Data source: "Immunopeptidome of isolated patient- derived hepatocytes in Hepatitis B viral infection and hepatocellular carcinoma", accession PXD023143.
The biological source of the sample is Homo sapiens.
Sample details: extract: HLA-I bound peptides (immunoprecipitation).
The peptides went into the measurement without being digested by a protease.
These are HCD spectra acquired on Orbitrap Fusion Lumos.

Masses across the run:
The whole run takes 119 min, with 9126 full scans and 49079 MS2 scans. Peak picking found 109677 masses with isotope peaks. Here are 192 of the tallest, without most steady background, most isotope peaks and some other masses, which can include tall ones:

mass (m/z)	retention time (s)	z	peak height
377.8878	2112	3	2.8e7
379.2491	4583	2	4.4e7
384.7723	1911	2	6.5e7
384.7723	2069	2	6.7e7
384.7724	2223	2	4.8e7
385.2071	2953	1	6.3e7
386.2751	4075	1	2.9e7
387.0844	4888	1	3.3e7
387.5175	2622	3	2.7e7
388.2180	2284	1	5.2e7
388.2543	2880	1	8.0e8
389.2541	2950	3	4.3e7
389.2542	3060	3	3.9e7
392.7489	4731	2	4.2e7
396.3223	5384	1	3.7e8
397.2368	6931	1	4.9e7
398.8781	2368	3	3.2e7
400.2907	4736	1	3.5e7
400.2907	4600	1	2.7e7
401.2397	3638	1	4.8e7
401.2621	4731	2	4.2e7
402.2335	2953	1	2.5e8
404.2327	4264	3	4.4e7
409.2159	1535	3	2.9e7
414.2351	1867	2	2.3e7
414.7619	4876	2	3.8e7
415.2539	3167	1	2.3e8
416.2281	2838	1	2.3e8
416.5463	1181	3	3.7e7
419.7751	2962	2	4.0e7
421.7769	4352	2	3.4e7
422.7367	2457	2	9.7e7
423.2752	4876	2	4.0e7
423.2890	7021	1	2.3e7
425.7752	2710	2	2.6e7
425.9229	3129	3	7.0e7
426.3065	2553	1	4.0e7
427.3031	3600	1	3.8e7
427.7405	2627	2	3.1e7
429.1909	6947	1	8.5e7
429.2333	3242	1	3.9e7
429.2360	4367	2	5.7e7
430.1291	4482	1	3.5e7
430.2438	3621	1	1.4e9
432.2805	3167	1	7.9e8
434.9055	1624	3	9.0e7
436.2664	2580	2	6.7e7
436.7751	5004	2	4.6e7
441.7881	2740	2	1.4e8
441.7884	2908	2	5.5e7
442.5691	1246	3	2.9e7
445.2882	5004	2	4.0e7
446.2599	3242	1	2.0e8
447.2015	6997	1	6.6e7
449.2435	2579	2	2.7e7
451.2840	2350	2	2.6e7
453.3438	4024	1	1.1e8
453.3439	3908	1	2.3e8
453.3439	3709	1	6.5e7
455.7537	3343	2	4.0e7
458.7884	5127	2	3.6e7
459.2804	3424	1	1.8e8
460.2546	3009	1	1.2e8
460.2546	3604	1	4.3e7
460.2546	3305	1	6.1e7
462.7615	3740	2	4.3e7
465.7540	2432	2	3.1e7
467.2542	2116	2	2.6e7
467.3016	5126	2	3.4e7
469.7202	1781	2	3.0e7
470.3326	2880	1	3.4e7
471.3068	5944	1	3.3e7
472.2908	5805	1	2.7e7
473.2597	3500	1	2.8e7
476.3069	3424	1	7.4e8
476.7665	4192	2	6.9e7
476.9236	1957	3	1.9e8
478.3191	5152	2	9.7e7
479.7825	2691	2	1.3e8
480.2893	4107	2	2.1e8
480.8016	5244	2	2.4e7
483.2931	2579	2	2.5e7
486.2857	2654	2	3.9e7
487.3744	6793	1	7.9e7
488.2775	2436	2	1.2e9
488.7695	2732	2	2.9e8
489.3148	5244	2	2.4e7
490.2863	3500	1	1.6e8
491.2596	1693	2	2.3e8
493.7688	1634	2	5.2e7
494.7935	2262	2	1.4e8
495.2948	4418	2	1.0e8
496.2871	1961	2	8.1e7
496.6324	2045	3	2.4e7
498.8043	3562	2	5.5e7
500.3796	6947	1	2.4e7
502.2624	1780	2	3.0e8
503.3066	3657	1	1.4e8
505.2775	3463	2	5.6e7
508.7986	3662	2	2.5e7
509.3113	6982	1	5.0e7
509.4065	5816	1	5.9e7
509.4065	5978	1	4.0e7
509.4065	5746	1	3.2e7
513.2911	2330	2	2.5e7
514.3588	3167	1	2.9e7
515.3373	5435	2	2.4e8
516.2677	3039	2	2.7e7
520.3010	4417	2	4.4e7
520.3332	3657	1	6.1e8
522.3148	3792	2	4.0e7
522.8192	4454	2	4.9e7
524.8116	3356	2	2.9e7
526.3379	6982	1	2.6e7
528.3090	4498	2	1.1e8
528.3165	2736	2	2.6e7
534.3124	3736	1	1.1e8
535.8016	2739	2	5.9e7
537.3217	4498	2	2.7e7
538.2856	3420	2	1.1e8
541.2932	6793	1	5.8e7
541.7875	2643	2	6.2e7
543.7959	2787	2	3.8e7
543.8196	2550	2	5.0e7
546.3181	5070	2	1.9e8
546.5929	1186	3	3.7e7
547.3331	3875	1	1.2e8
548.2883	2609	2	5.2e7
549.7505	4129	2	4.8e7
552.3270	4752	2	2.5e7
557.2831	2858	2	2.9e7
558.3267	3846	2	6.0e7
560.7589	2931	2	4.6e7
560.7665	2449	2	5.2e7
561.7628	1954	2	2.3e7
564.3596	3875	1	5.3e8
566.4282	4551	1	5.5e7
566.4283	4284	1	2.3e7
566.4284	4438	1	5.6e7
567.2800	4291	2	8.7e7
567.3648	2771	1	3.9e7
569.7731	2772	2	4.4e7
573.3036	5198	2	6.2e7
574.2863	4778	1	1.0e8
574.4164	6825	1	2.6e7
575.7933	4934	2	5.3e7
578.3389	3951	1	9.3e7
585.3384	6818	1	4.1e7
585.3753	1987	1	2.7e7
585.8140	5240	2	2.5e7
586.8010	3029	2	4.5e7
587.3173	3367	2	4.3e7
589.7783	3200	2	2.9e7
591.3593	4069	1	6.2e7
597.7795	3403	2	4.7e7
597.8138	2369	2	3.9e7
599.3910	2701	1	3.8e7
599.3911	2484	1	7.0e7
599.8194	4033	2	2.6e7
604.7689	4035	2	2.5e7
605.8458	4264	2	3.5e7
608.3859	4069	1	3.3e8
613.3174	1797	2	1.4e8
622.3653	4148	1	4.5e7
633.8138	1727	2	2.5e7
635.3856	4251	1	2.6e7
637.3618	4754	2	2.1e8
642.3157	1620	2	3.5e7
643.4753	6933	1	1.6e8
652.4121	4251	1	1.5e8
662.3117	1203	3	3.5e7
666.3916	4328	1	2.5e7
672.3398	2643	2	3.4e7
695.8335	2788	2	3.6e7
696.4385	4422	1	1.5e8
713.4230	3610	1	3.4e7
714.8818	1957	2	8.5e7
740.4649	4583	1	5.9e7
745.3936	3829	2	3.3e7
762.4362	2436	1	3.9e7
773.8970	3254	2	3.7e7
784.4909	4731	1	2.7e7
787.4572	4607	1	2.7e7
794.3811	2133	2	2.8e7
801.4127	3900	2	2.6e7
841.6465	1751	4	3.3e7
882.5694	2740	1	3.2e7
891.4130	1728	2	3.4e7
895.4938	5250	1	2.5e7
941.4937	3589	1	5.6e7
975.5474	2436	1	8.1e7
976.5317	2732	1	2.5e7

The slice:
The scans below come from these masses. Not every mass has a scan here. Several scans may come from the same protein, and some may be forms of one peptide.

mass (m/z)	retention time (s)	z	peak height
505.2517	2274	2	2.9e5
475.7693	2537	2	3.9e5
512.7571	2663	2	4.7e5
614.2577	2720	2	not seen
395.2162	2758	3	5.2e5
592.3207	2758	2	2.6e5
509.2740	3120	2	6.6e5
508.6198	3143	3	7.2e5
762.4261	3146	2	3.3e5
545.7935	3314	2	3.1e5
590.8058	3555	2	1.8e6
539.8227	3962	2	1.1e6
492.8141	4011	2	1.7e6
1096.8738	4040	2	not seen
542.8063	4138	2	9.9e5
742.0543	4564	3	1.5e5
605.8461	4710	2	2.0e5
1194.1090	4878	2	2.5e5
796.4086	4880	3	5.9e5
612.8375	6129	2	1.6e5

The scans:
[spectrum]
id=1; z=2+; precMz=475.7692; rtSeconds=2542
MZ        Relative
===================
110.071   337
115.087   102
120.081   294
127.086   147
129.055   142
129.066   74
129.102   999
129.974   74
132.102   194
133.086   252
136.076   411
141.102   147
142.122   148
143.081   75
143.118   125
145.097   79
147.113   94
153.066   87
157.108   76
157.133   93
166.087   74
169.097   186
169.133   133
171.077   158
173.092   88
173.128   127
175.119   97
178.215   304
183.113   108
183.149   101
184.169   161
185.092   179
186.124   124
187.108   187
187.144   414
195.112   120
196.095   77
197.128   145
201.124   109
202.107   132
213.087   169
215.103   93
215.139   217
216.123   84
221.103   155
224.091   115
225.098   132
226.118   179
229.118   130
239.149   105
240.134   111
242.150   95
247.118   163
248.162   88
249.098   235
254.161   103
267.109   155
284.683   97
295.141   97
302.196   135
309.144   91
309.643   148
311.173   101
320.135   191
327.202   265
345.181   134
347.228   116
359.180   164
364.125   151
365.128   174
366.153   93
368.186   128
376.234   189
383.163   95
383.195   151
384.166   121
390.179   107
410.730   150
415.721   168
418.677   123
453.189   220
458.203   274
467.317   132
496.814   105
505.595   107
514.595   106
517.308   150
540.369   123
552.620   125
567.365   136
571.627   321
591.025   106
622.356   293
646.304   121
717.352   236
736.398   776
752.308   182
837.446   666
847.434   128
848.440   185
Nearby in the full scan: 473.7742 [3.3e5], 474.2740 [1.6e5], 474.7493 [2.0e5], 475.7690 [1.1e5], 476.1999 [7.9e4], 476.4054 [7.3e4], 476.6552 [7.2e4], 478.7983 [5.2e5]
Rank 1: LTNFQVTK [99%]
From: Carbamoyl-phosphate synthase [ammonia], mitochondrial (CPS1, P31327)
Ions assigned:
ion	m/z
y1	147.11
y2	248.16
y3	347.23
y5	622.36
y6	736.40
y7	837.45
b2	215.14
y1-H2O	129.10
b2-H2O	197.13
b3-H2O	311.17
a2	187.14
immonium F	120.08

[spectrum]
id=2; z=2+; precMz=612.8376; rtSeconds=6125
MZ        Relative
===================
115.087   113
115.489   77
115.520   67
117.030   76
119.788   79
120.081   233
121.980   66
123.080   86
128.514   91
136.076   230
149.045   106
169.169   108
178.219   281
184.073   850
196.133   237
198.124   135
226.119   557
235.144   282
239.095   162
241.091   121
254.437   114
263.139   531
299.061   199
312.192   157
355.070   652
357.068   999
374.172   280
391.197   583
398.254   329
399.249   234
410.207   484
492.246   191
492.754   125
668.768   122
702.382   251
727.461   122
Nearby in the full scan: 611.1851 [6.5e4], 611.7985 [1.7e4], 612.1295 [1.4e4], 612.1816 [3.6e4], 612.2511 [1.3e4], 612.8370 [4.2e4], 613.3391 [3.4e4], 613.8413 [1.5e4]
Rank 1: VYFLPITPQF [99%]
From: Carbamoyl-phosphate synthase [ammonia], mitochondrial (CPS1, P31327)
Ions assigned:
ion	m/z
y3	391.20
y4	492.25
y6	702.38
b2	263.14
b3	410.21
y3-NH3	374.17
a2	235.14
internal PIT	312.19
immonium F	120.08
immonium Y	136.08

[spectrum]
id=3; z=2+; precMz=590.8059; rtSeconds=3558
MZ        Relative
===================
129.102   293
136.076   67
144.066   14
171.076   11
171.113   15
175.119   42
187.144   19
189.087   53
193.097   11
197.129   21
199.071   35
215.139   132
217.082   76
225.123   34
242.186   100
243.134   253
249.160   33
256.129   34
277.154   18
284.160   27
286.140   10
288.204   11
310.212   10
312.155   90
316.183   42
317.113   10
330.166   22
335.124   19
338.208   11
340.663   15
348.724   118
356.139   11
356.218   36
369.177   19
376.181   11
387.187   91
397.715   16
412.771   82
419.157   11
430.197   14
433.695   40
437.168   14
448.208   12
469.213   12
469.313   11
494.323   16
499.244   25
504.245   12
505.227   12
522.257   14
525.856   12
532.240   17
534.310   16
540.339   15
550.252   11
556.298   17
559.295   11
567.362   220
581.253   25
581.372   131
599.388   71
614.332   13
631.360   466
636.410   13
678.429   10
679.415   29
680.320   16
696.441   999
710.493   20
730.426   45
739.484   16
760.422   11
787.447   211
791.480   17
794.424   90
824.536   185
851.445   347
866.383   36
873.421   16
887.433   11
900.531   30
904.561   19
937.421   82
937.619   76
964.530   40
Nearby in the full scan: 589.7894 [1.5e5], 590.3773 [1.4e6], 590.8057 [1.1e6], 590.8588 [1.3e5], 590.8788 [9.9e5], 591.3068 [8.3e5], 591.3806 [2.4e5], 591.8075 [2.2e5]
Rank 1: DTIGYPVM(ox)IR [99%]
From: Carbamoyl-phosphate synthase [ammonia], mitochondrial (CPS1, P31327)
Ions assigned:
ion	m/z
y1	175.12
y2	288.20
y4	534.31
y5	631.36
y5^2+	316.18
y6	794.42
y6^2+	397.72
y7	851.45
y8	964.53
b2	217.08
b3	330.17
b4	387.19
b5	550.25
y5-CH4SO	567.36
y5-NH3	614.33
y6-CH4SO	730.43
y7-CH4SO	787.45
y8-CH4SO	900.53
b2-H2O	199.07
b3-H2O	312.16
b4-H2O	369.18
b5-H2O	532.24
a2	189.09
a5	522.26
immonium Y	136.08

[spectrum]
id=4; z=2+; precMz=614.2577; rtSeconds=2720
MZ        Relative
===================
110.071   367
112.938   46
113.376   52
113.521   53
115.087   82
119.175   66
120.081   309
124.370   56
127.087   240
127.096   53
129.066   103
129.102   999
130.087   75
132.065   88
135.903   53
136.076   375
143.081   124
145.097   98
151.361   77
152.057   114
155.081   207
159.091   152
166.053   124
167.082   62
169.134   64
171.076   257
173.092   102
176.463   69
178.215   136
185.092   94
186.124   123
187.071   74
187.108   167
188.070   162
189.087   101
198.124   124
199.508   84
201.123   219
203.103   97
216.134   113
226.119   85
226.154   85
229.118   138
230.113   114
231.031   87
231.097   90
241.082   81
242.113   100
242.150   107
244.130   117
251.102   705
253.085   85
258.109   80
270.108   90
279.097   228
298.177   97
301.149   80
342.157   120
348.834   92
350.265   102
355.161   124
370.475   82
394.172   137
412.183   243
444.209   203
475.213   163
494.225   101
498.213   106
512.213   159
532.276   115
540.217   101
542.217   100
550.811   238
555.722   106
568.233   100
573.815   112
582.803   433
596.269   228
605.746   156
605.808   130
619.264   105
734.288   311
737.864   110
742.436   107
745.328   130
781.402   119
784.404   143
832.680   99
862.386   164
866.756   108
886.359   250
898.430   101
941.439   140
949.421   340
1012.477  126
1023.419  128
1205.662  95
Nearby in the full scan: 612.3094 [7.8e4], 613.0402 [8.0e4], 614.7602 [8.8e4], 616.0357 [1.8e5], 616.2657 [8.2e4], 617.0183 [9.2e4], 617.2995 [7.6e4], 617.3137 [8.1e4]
Rank 1: DYSKDYNHW [99%]
From: Carbamoyl-phosphate synthase [ammonia], mitochondrial (CPS1, P31327)
Ions assigned:
ion	m/z
y2	342.16
y4	619.26
y5	734.29
y6	862.39
y7	949.42
y7^2+	475.21
b2	279.10
b4	494.23
b7	886.36
b8	1023.42
b8^2+	512.21
a2	251.10
parent-NH3^2+	605.75
immonium H	110.07
immonium Y	136.08
immonium W	159.09

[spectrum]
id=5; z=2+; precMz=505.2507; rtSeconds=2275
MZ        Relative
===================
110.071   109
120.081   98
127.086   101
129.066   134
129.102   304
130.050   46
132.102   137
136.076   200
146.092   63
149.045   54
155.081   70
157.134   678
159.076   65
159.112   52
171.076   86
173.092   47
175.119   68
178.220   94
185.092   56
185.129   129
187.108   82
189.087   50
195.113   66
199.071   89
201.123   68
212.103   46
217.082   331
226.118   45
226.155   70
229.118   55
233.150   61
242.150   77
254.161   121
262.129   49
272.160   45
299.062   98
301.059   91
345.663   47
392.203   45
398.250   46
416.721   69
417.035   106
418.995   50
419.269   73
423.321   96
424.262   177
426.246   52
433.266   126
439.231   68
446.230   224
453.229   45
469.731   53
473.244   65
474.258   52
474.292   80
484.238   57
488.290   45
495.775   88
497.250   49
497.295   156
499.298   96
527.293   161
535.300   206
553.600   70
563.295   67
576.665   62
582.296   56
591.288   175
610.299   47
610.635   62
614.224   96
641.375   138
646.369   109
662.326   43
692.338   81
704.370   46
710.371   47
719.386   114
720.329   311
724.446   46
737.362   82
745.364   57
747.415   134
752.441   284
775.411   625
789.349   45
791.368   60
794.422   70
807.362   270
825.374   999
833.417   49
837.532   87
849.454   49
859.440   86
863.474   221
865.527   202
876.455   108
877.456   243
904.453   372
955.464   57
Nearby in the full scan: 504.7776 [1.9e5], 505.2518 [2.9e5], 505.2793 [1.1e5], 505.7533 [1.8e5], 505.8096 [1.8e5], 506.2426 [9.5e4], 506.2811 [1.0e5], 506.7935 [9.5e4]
Rank 1: AIGRTFEES [99%]
From: Carbamoyl-phosphate synthase [ammonia], mitochondrial (CPS1, P31327)
Ions assigned:
ion	m/z
y7	825.37
y8^2+	469.73
b2	185.13
b3	242.15
b4	398.25
b5	499.30
b6	646.37
b7	775.41
b8	904.45
y2-H2O	217.08
y7-H2O	807.36
a2	157.13
a7	747.42
a8	876.46
immonium F	120.08

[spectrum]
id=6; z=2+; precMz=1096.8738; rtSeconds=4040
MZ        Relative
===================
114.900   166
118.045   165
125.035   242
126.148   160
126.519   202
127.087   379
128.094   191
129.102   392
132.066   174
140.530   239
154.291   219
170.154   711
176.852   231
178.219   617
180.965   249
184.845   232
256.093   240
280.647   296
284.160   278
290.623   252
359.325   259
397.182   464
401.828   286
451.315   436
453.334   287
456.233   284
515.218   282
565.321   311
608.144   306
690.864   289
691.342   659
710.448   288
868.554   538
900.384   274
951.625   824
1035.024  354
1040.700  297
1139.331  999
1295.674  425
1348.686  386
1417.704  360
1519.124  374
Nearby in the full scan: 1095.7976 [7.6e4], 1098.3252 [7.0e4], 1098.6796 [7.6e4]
Rank 1: unknown

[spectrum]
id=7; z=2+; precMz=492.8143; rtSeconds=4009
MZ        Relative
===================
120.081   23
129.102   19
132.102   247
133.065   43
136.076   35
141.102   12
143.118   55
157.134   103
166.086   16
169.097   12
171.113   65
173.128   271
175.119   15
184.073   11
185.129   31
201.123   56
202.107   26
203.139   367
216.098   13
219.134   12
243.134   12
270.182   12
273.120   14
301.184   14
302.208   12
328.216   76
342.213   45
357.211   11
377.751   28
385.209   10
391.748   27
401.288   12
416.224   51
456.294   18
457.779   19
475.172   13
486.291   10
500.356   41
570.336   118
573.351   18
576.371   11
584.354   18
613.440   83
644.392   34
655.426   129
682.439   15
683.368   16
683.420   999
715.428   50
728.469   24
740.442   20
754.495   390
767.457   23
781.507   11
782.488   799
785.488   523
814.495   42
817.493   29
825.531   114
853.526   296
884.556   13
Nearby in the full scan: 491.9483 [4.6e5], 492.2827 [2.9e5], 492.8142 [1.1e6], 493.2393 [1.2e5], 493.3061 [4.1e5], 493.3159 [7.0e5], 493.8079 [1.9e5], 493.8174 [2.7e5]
Rank 1: TRVVGGLVAL [99%]
From: Coagulation factor XII (F12, P00748)
Ions assigned:
ion	m/z
y1	132.10
y2	203.14
y3	302.21
b4	456.29
b6	570.34
b7	683.42
b7^2+	342.21
b8	782.49
b8^2+	391.75
b9	853.53
y2-H2O	185.13
a7	655.43
a8	754.50
a9	825.53
internal GL-CO	143.12
internal GL	171.11
internal GLV	270.18

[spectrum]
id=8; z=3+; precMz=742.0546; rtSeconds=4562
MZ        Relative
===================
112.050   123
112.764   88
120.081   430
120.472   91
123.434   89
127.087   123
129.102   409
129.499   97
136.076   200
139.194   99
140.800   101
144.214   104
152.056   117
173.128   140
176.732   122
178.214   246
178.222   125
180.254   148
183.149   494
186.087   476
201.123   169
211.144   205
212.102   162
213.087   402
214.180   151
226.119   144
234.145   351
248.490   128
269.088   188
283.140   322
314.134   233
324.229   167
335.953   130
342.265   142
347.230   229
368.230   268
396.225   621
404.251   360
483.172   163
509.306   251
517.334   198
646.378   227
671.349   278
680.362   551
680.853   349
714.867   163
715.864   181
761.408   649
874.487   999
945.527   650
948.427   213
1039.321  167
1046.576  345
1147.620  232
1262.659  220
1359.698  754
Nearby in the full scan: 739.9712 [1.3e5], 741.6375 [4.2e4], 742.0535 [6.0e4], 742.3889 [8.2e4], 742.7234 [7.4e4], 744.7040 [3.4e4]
Rank 1: ANPIIGNGGAPDTTALDELGLSK [99%]
From: Carbamoyl-phosphate synthase [ammonia], mitochondrial (CPS1, P31327)
Ions assigned:
ion	m/z
y2	234.15
y3	347.23
y4	404.25
y5	517.33
y6	646.38
y7	761.41
y8	874.49
y9	945.53
y10	1046.58
y11	1147.62
y12	1262.66
y13	1359.70
y21^3+	680.36
b2	186.09
b3	283.14
b4	396.23
b5	509.31
y1-H2O	129.10
y13-H2O^2+	671.35
a4	368.23
internal LS-CO	173.13
internal PI-CO	183.15
internal LS	201.12
internal PI	211.14
internal NP	212.10
internal PD	213.09
internal GAP	226.12
internal PDT	314.13
internal PII	324.23

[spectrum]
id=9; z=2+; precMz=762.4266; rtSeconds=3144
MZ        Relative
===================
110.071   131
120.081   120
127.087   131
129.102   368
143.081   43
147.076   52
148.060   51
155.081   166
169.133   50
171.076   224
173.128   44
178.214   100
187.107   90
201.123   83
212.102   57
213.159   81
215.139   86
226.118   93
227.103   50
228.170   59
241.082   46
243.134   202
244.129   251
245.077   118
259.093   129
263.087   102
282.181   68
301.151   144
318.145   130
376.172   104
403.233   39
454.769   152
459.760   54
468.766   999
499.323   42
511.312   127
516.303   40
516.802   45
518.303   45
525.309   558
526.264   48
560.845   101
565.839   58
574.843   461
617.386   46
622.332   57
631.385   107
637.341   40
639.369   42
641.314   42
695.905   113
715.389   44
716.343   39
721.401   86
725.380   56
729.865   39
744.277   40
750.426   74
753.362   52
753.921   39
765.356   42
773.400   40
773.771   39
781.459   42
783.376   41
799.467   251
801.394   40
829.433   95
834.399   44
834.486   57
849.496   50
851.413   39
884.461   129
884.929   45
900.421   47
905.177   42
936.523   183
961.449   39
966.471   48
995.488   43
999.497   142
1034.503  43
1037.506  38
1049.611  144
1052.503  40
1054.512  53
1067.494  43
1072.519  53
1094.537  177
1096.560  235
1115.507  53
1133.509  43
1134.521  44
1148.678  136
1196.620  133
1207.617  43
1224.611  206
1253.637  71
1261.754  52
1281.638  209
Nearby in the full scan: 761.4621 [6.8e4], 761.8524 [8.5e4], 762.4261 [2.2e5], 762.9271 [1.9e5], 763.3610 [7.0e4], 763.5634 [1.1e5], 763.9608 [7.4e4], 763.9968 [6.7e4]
Rank 1: LSVKAQTAHIVLED [99%]
From: Carbamoyl-phosphate synthase [ammonia], mitochondrial (CPS1, P31327)
Ions assigned:
ion	m/z
y2	263.09
y3	376.17
y6	725.38
y10	1096.56
b2	201.12
b5	499.32
b8	799.47
b9	936.52
b9^2+	468.77
b10	1049.61
b10^2+	525.31
b11	1148.68
b11^2+	574.84
b12	1261.75
b12^2+	631.39
b13^2+	695.91
y2-H2O	245.08
b3-H2O	282.18
b8-H2O	781.46
b9-H2O^2+	459.76
b10-H2O^2+	516.30
b11-H2O^2+	565.84
a2	173.13
internal SV	187.11
internal IV	213.16
internal LE-CO	215.14
internal VK	228.17
internal LE	243.13
internal AQT	301.15
immonium H	110.07
b10-H2O^2+ isotope	516.80

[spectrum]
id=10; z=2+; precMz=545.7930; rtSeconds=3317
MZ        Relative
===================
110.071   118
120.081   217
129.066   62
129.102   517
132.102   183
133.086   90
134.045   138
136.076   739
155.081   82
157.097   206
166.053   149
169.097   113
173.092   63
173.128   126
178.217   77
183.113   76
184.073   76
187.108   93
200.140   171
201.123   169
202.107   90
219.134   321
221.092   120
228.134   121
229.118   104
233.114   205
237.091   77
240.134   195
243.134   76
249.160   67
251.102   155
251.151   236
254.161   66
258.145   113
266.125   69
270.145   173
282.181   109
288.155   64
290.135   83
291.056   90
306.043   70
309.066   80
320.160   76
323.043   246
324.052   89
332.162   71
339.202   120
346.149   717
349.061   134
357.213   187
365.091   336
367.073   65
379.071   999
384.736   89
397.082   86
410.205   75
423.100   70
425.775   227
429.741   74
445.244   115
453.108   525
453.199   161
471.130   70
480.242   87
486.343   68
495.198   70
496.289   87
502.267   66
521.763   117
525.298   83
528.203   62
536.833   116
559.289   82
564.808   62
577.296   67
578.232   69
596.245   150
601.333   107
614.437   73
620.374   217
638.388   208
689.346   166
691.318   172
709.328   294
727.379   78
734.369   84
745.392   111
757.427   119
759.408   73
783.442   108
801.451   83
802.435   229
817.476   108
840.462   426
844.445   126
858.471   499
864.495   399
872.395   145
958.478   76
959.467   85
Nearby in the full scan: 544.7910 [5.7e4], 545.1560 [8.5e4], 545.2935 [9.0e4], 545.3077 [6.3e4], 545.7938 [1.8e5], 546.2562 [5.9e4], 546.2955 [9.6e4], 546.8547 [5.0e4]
Rank 1: EKVPAIYGVD [98%]
From: Carbamoyl-phosphate synthase [ammonia], mitochondrial (CPS1, P31327)
Ions assigned:
ion	m/z
y1	134.05
y2	233.11
y3	290.14
y4	453.20
y7	734.37
b2	258.15
b3	357.21
b5	525.30
b6	638.39
b7	801.45
b8	858.47
b8^2+	429.74
b2-H2O	240.13
b3-H2O	339.20
b6-H2O	620.37
b7-H2O	783.44
b8-H2O	840.46
internal PAI	282.18
internal YGV	320.16
internal PAIY	445.24
internal PAIYG	502.27
internal PAIYGV	601.33
immonium Y	136.08
Likely interfering peptide: HQNDTIYSL/2 at m/z 545.76, with y1 132.10, y2 219.13, b2 266.13, b4 495.20, b5 596.25, b6 709.33, b7 872.40

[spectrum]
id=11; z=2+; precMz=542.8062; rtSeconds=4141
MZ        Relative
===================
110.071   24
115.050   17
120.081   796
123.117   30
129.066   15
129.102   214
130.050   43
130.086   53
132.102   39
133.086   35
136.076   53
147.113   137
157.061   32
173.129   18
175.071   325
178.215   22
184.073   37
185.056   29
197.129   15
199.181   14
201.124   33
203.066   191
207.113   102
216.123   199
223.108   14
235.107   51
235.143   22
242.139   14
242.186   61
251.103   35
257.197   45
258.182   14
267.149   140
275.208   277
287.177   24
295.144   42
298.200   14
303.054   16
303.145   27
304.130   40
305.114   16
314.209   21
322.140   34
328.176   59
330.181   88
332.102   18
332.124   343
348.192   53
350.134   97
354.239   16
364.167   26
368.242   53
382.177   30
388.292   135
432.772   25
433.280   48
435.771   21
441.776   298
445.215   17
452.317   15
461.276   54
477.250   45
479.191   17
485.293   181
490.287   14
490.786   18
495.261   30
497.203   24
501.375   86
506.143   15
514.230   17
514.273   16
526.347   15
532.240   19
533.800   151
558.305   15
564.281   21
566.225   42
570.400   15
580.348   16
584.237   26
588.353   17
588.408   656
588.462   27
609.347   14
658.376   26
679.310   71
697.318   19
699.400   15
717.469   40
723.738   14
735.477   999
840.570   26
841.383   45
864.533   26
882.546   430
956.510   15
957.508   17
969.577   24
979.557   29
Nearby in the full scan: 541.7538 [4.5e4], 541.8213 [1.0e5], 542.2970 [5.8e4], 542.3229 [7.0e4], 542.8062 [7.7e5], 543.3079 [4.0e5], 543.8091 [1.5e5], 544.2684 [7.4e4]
Rank 1: DSFFSLIKK [99%]
From: Carbamoyl-phosphate synthase [ammonia], mitochondrial (CPS1, P31327)
Ions assigned:
ion	m/z
y1	147.11
y2	275.21
y3	388.29
y4	501.38
y5	588.41
y6	735.48
y6^2+	368.24
y7	882.55
y7^2+	441.78
y8	969.58
y8^2+	485.29
b2	203.07
b3	350.13
b4	497.20
b5	584.24
b6	697.32
y1-H2O	129.10
y1-NH3	130.09
y2-H2O	257.20
y2-NH3	258.18
y5-H2O	570.40
y6-H2O	717.47
y7-H2O	864.53
y7-H2O^2+	432.77
b2-H2O	185.06
b3-H2O	332.12
b4-H2O	479.19
b5-H2O	566.23
b6-H2O	679.31
a2	175.07
a3	322.14
parent-H2O^2+	533.80
internal SL-CO	173.13
internal SL	201.12
internal SF-CO	207.11
internal SF	235.11
internal IK	242.19
internal FF-CO	267.15
internal FF	295.14
internal SLI	314.21
internal FSL-H2O	330.18
internal FSL	348.19
internal SFF-H2O	364.17
internal SFF	382.18
internal FSLI	461.28
internal FFSL	495.26
immonium F	120.08

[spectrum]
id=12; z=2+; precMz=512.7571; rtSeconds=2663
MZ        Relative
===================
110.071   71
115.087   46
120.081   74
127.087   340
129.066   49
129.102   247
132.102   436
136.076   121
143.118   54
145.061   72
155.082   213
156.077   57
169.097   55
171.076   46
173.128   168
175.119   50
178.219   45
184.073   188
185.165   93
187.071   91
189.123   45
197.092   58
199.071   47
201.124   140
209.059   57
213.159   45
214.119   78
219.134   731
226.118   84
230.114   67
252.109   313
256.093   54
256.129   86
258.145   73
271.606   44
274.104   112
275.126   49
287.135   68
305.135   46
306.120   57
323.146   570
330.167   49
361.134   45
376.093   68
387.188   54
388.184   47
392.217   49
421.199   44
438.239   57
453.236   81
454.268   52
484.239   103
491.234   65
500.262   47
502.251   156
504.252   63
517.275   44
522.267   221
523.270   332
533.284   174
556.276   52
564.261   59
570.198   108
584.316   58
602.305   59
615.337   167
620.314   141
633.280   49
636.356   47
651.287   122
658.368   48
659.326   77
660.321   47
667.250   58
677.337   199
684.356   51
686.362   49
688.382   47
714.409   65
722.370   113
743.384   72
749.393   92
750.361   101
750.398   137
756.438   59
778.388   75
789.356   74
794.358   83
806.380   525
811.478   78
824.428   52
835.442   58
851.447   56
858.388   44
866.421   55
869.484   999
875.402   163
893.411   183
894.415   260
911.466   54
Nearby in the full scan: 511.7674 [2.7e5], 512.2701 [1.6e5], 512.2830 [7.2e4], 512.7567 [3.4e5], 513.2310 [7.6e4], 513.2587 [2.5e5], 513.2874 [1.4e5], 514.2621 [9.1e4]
Rank 1: NHAPLSGESL [99%]
From: Oxysterol-binding protein-related protein 11 (OSBPL11, Q9BXB4)
Ions assigned:
ion	m/z
y1	132.10
y2	219.13
b2	252.11
b3	323.15
b5	533.28
b6	620.31
b7	677.34
b8	806.38
b9	893.41
y2-H2O	201.12
y3-H2O	330.17
y4-H2O	387.19
y7-H2O	684.36
b3-H2O	305.14
b3-NH3	306.12
b6-H2O	602.31
b7-H2O	659.33
b8-NH3	789.36
b9-H2O	875.40
a8	778.39
internal SGE-H2O	256.09
internal LSG	258.15
internal SGE	274.10
internal SGES	361.13
internal PLSGE	484.24
immonium H	110.07

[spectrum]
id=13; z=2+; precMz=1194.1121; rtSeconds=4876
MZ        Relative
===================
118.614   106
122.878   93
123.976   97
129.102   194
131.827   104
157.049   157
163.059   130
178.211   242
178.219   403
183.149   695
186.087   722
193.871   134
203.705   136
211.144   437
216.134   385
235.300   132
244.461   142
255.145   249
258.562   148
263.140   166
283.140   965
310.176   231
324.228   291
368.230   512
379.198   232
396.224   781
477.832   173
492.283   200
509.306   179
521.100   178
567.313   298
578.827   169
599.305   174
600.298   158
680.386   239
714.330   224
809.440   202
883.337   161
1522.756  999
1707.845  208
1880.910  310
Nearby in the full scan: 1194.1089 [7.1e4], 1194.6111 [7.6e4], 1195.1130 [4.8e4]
Relative to scan 8, the neutral mass is about 163.07 Da heavier. Shared peaks include scan 8's b2, b3, b4 and b5. Shifted by that mass: that scan's y4 to 567.31 (y5 here), y6 to 809.44 (y7 here), y13 to 1522.76 (y14 here).
Rank 1: ANPIIGNGGAPDTTALDELGLSKY [90%]
From: Carbamoyl-phosphate synthase [ammonia], mitochondrial (CPS1, P31327)
Ions assigned:
ion	m/z
y2	310.18
y5	567.31
y7	809.44
y14	1522.76
b2	186.09
b3	283.14
b4	396.22
b5	509.31
b4-NH3	379.20
b5-NH3	492.28
a3	255.15
a4	368.23
internal PI-CO	183.15
internal PI	211.14
internal SK	216.13
internal PII	324.23
internal PDTTAL	599.31

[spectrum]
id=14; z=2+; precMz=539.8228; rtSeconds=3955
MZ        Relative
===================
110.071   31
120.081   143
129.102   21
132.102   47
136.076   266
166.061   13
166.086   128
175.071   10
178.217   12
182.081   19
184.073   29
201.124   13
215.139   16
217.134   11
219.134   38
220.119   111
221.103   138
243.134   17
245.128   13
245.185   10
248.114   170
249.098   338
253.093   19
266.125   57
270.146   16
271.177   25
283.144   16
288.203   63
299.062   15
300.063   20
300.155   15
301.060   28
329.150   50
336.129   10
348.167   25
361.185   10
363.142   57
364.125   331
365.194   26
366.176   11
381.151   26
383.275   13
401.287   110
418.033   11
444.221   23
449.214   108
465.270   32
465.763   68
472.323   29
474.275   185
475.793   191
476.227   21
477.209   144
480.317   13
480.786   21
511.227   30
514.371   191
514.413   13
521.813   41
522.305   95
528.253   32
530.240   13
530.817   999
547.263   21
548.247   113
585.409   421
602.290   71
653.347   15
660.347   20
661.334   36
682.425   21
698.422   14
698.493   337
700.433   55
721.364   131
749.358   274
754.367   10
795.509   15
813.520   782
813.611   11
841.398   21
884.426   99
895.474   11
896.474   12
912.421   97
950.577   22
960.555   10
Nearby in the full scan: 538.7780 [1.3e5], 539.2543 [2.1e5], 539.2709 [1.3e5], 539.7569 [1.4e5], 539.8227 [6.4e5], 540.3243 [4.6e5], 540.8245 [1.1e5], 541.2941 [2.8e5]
Rank 1: QHDLALLRL [99%]
From: Coagulation factor XII (F12, P00748)
Ions assigned:
ion	m/z
y1	132.10
y2	288.20
y3	401.29
y4	514.37
y5	585.41
y6	698.49
y7	813.52
y8	950.58
y8^2+	475.79
b2	266.13
b3	381.15
b8^2+	474.28
y2-NH3	271.18
y3-H2O	383.28
y7-H2O	795.51
b2-H2O	248.11
b2-NH3	249.10
b3-H2O	363.14
b3-NH3	364.13
b4-H2O	476.23
b4-NH3	477.21
b5-H2O	547.26
b5-NH3	548.25
b6-H2O	660.35
b6-NH3	661.33
b8-H2O^2+	465.27
b8-NH3^2+	465.76
parent-H2O^2+	530.82
internal HD	253.09
internal DLA	300.16
internal HDL	366.18
immonium H	110.07

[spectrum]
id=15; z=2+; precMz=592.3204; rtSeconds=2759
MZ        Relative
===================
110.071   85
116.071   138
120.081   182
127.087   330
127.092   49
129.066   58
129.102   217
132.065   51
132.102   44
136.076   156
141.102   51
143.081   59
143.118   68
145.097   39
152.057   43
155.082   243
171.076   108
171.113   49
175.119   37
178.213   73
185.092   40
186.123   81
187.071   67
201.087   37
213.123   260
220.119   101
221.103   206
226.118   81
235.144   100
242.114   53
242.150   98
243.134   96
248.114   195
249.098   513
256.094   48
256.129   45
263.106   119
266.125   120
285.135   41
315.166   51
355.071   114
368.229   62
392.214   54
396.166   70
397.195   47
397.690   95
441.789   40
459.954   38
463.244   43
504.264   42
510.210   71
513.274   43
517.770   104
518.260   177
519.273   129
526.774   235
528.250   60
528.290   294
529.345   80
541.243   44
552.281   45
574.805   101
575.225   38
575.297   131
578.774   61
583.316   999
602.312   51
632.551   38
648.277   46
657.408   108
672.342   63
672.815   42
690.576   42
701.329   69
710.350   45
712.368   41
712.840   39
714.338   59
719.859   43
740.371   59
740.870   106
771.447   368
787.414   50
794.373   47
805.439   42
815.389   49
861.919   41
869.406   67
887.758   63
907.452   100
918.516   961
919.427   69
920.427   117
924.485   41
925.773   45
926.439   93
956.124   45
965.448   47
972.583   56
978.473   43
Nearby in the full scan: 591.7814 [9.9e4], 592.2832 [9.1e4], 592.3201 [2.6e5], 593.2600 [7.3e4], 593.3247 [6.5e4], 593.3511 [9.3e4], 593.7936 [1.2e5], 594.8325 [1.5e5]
Rank 1: QHFNQRIQL [99%]
From: Cap-specific mRNA (nucleoside-2'-O-)-methyltransferase 1 (CMTR1, Q8N1G2)
Ions assigned:
ion	m/z
y1	132.10
y4	529.35
y5	657.41
y6	771.45
y7	918.52
y8^2+	528.29
b2	266.13
b7	924.49
b8^2+	526.77
y2-H2O	242.15
y2-NH3	243.13
b2-H2O	248.11
b2-NH3	249.10
b3-NH3	396.17
b4-NH3	510.21
b6-NH3	794.37
b6-H2O^2+	397.20
b6-NH3^2+	397.69
b7-NH3	907.45
b8-H2O^2+	517.77
b8-NH3^2+	518.26
parent-H2O^2+	583.32
internal HF	285.14
immonium H	110.07
immonium F	120.08

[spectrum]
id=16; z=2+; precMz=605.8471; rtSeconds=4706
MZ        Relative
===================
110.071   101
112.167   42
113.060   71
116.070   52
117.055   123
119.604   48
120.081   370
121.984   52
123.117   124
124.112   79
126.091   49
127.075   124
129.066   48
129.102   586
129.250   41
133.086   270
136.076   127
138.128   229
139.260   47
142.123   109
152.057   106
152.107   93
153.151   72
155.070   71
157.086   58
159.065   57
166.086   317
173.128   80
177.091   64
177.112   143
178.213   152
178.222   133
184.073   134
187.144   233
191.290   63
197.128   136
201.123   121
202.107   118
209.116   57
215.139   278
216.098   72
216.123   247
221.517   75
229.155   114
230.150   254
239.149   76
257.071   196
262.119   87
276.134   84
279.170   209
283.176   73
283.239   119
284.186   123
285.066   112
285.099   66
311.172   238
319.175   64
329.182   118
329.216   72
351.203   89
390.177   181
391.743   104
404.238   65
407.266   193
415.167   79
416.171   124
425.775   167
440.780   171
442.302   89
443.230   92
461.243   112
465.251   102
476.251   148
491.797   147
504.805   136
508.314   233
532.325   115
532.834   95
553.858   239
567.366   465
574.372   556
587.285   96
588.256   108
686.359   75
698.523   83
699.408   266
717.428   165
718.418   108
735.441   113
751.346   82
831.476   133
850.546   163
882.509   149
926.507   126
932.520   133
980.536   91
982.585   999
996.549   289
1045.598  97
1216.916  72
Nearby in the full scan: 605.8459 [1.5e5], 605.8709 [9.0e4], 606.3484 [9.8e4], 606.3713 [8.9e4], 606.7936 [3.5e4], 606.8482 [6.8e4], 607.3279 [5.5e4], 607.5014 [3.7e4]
Against scan 1, the neutral mass is about 260.16 Da heavier. The peaks in common include that scan's b2. Shifted by that mass: that scan's y1 to 407.27 (y3 here), y2 to 508.31 (y4 here), y5 to 882.51 (y7 here), y6 to 996.55 (y8 here).
Rank 1: LTNFQVTKLF [99%]
From: Carbamoyl-phosphate synthase [ammonia], mitochondrial (CPS1, P31327)
Ions assigned:
ion	m/z
y1	166.09
y2	279.17
y3	407.27
y4	508.31
y6	735.44
y7	882.51
y8	996.55
b2	215.14
b3	329.18
b4	476.25
b8	932.52
b9	1045.60
y6-H2O	717.43
y6-NH3	718.42
b2-H2O	197.13
b3-H2O	311.17
b5-NH3	587.29
a2	187.14
internal VTK	329.22
internal NFQ	390.18
internal VTKL	442.30
immonium F	120.08

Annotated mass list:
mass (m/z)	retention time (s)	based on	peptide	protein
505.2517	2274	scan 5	AIGRTFEES	CPS1
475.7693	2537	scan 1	LTNFQVTK	CPS1
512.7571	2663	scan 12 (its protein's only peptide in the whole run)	NHAPLSGESL	OSBPL11 (rests on one peptide)
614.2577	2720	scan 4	DYSKDYNHW	CPS1
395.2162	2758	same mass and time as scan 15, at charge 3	QHFNQRIQL	CMTR1
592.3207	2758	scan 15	QHFNQRIQL	CMTR1
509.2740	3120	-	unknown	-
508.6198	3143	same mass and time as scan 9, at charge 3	LSVKAQTAHIVLED	CPS1
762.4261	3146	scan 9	LSVKAQTAHIVLED	CPS1
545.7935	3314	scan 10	EKVPAIYGVD	CPS1
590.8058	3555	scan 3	DTIGYPVM(ox)IR	CPS1
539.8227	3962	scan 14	QHDLALLRL	F12
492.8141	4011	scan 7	TRVVGGLVAL	F12
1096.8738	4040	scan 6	unknown	-
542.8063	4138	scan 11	DSFFSLIKK	CPS1
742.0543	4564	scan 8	ANPIIGNGGAPDTTALDELGLSK	CPS1
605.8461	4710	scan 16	LTNFQVTKLF	CPS1
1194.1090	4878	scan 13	ANPIIGNGGAPDTTALDELGLSKY	CPS1
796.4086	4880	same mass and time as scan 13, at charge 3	ANPIIGNGGAPDTTALDELGLSKY	CPS1
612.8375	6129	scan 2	VYFLPITPQF	CPS1

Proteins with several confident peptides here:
- Scans 1, 2, 3, 4, 5, 8, 9, 10, 11, 13 and 16: 11 peptides of Carbamoyl-phosphate synthase [ammonia], mitochondrial (CPS1, P31327). These scans cover residues 39-52, 97-120, 135-143, 156-165, 392-400, 482-491, 578-587, 800-808 and 1464-1473 of its 1500 residues.
- Scans 7 and 14: 2 peptides of Coagulation factor XII (F12, P00748). These scans cover residues 371-380 and 459-467 of its 615 residues.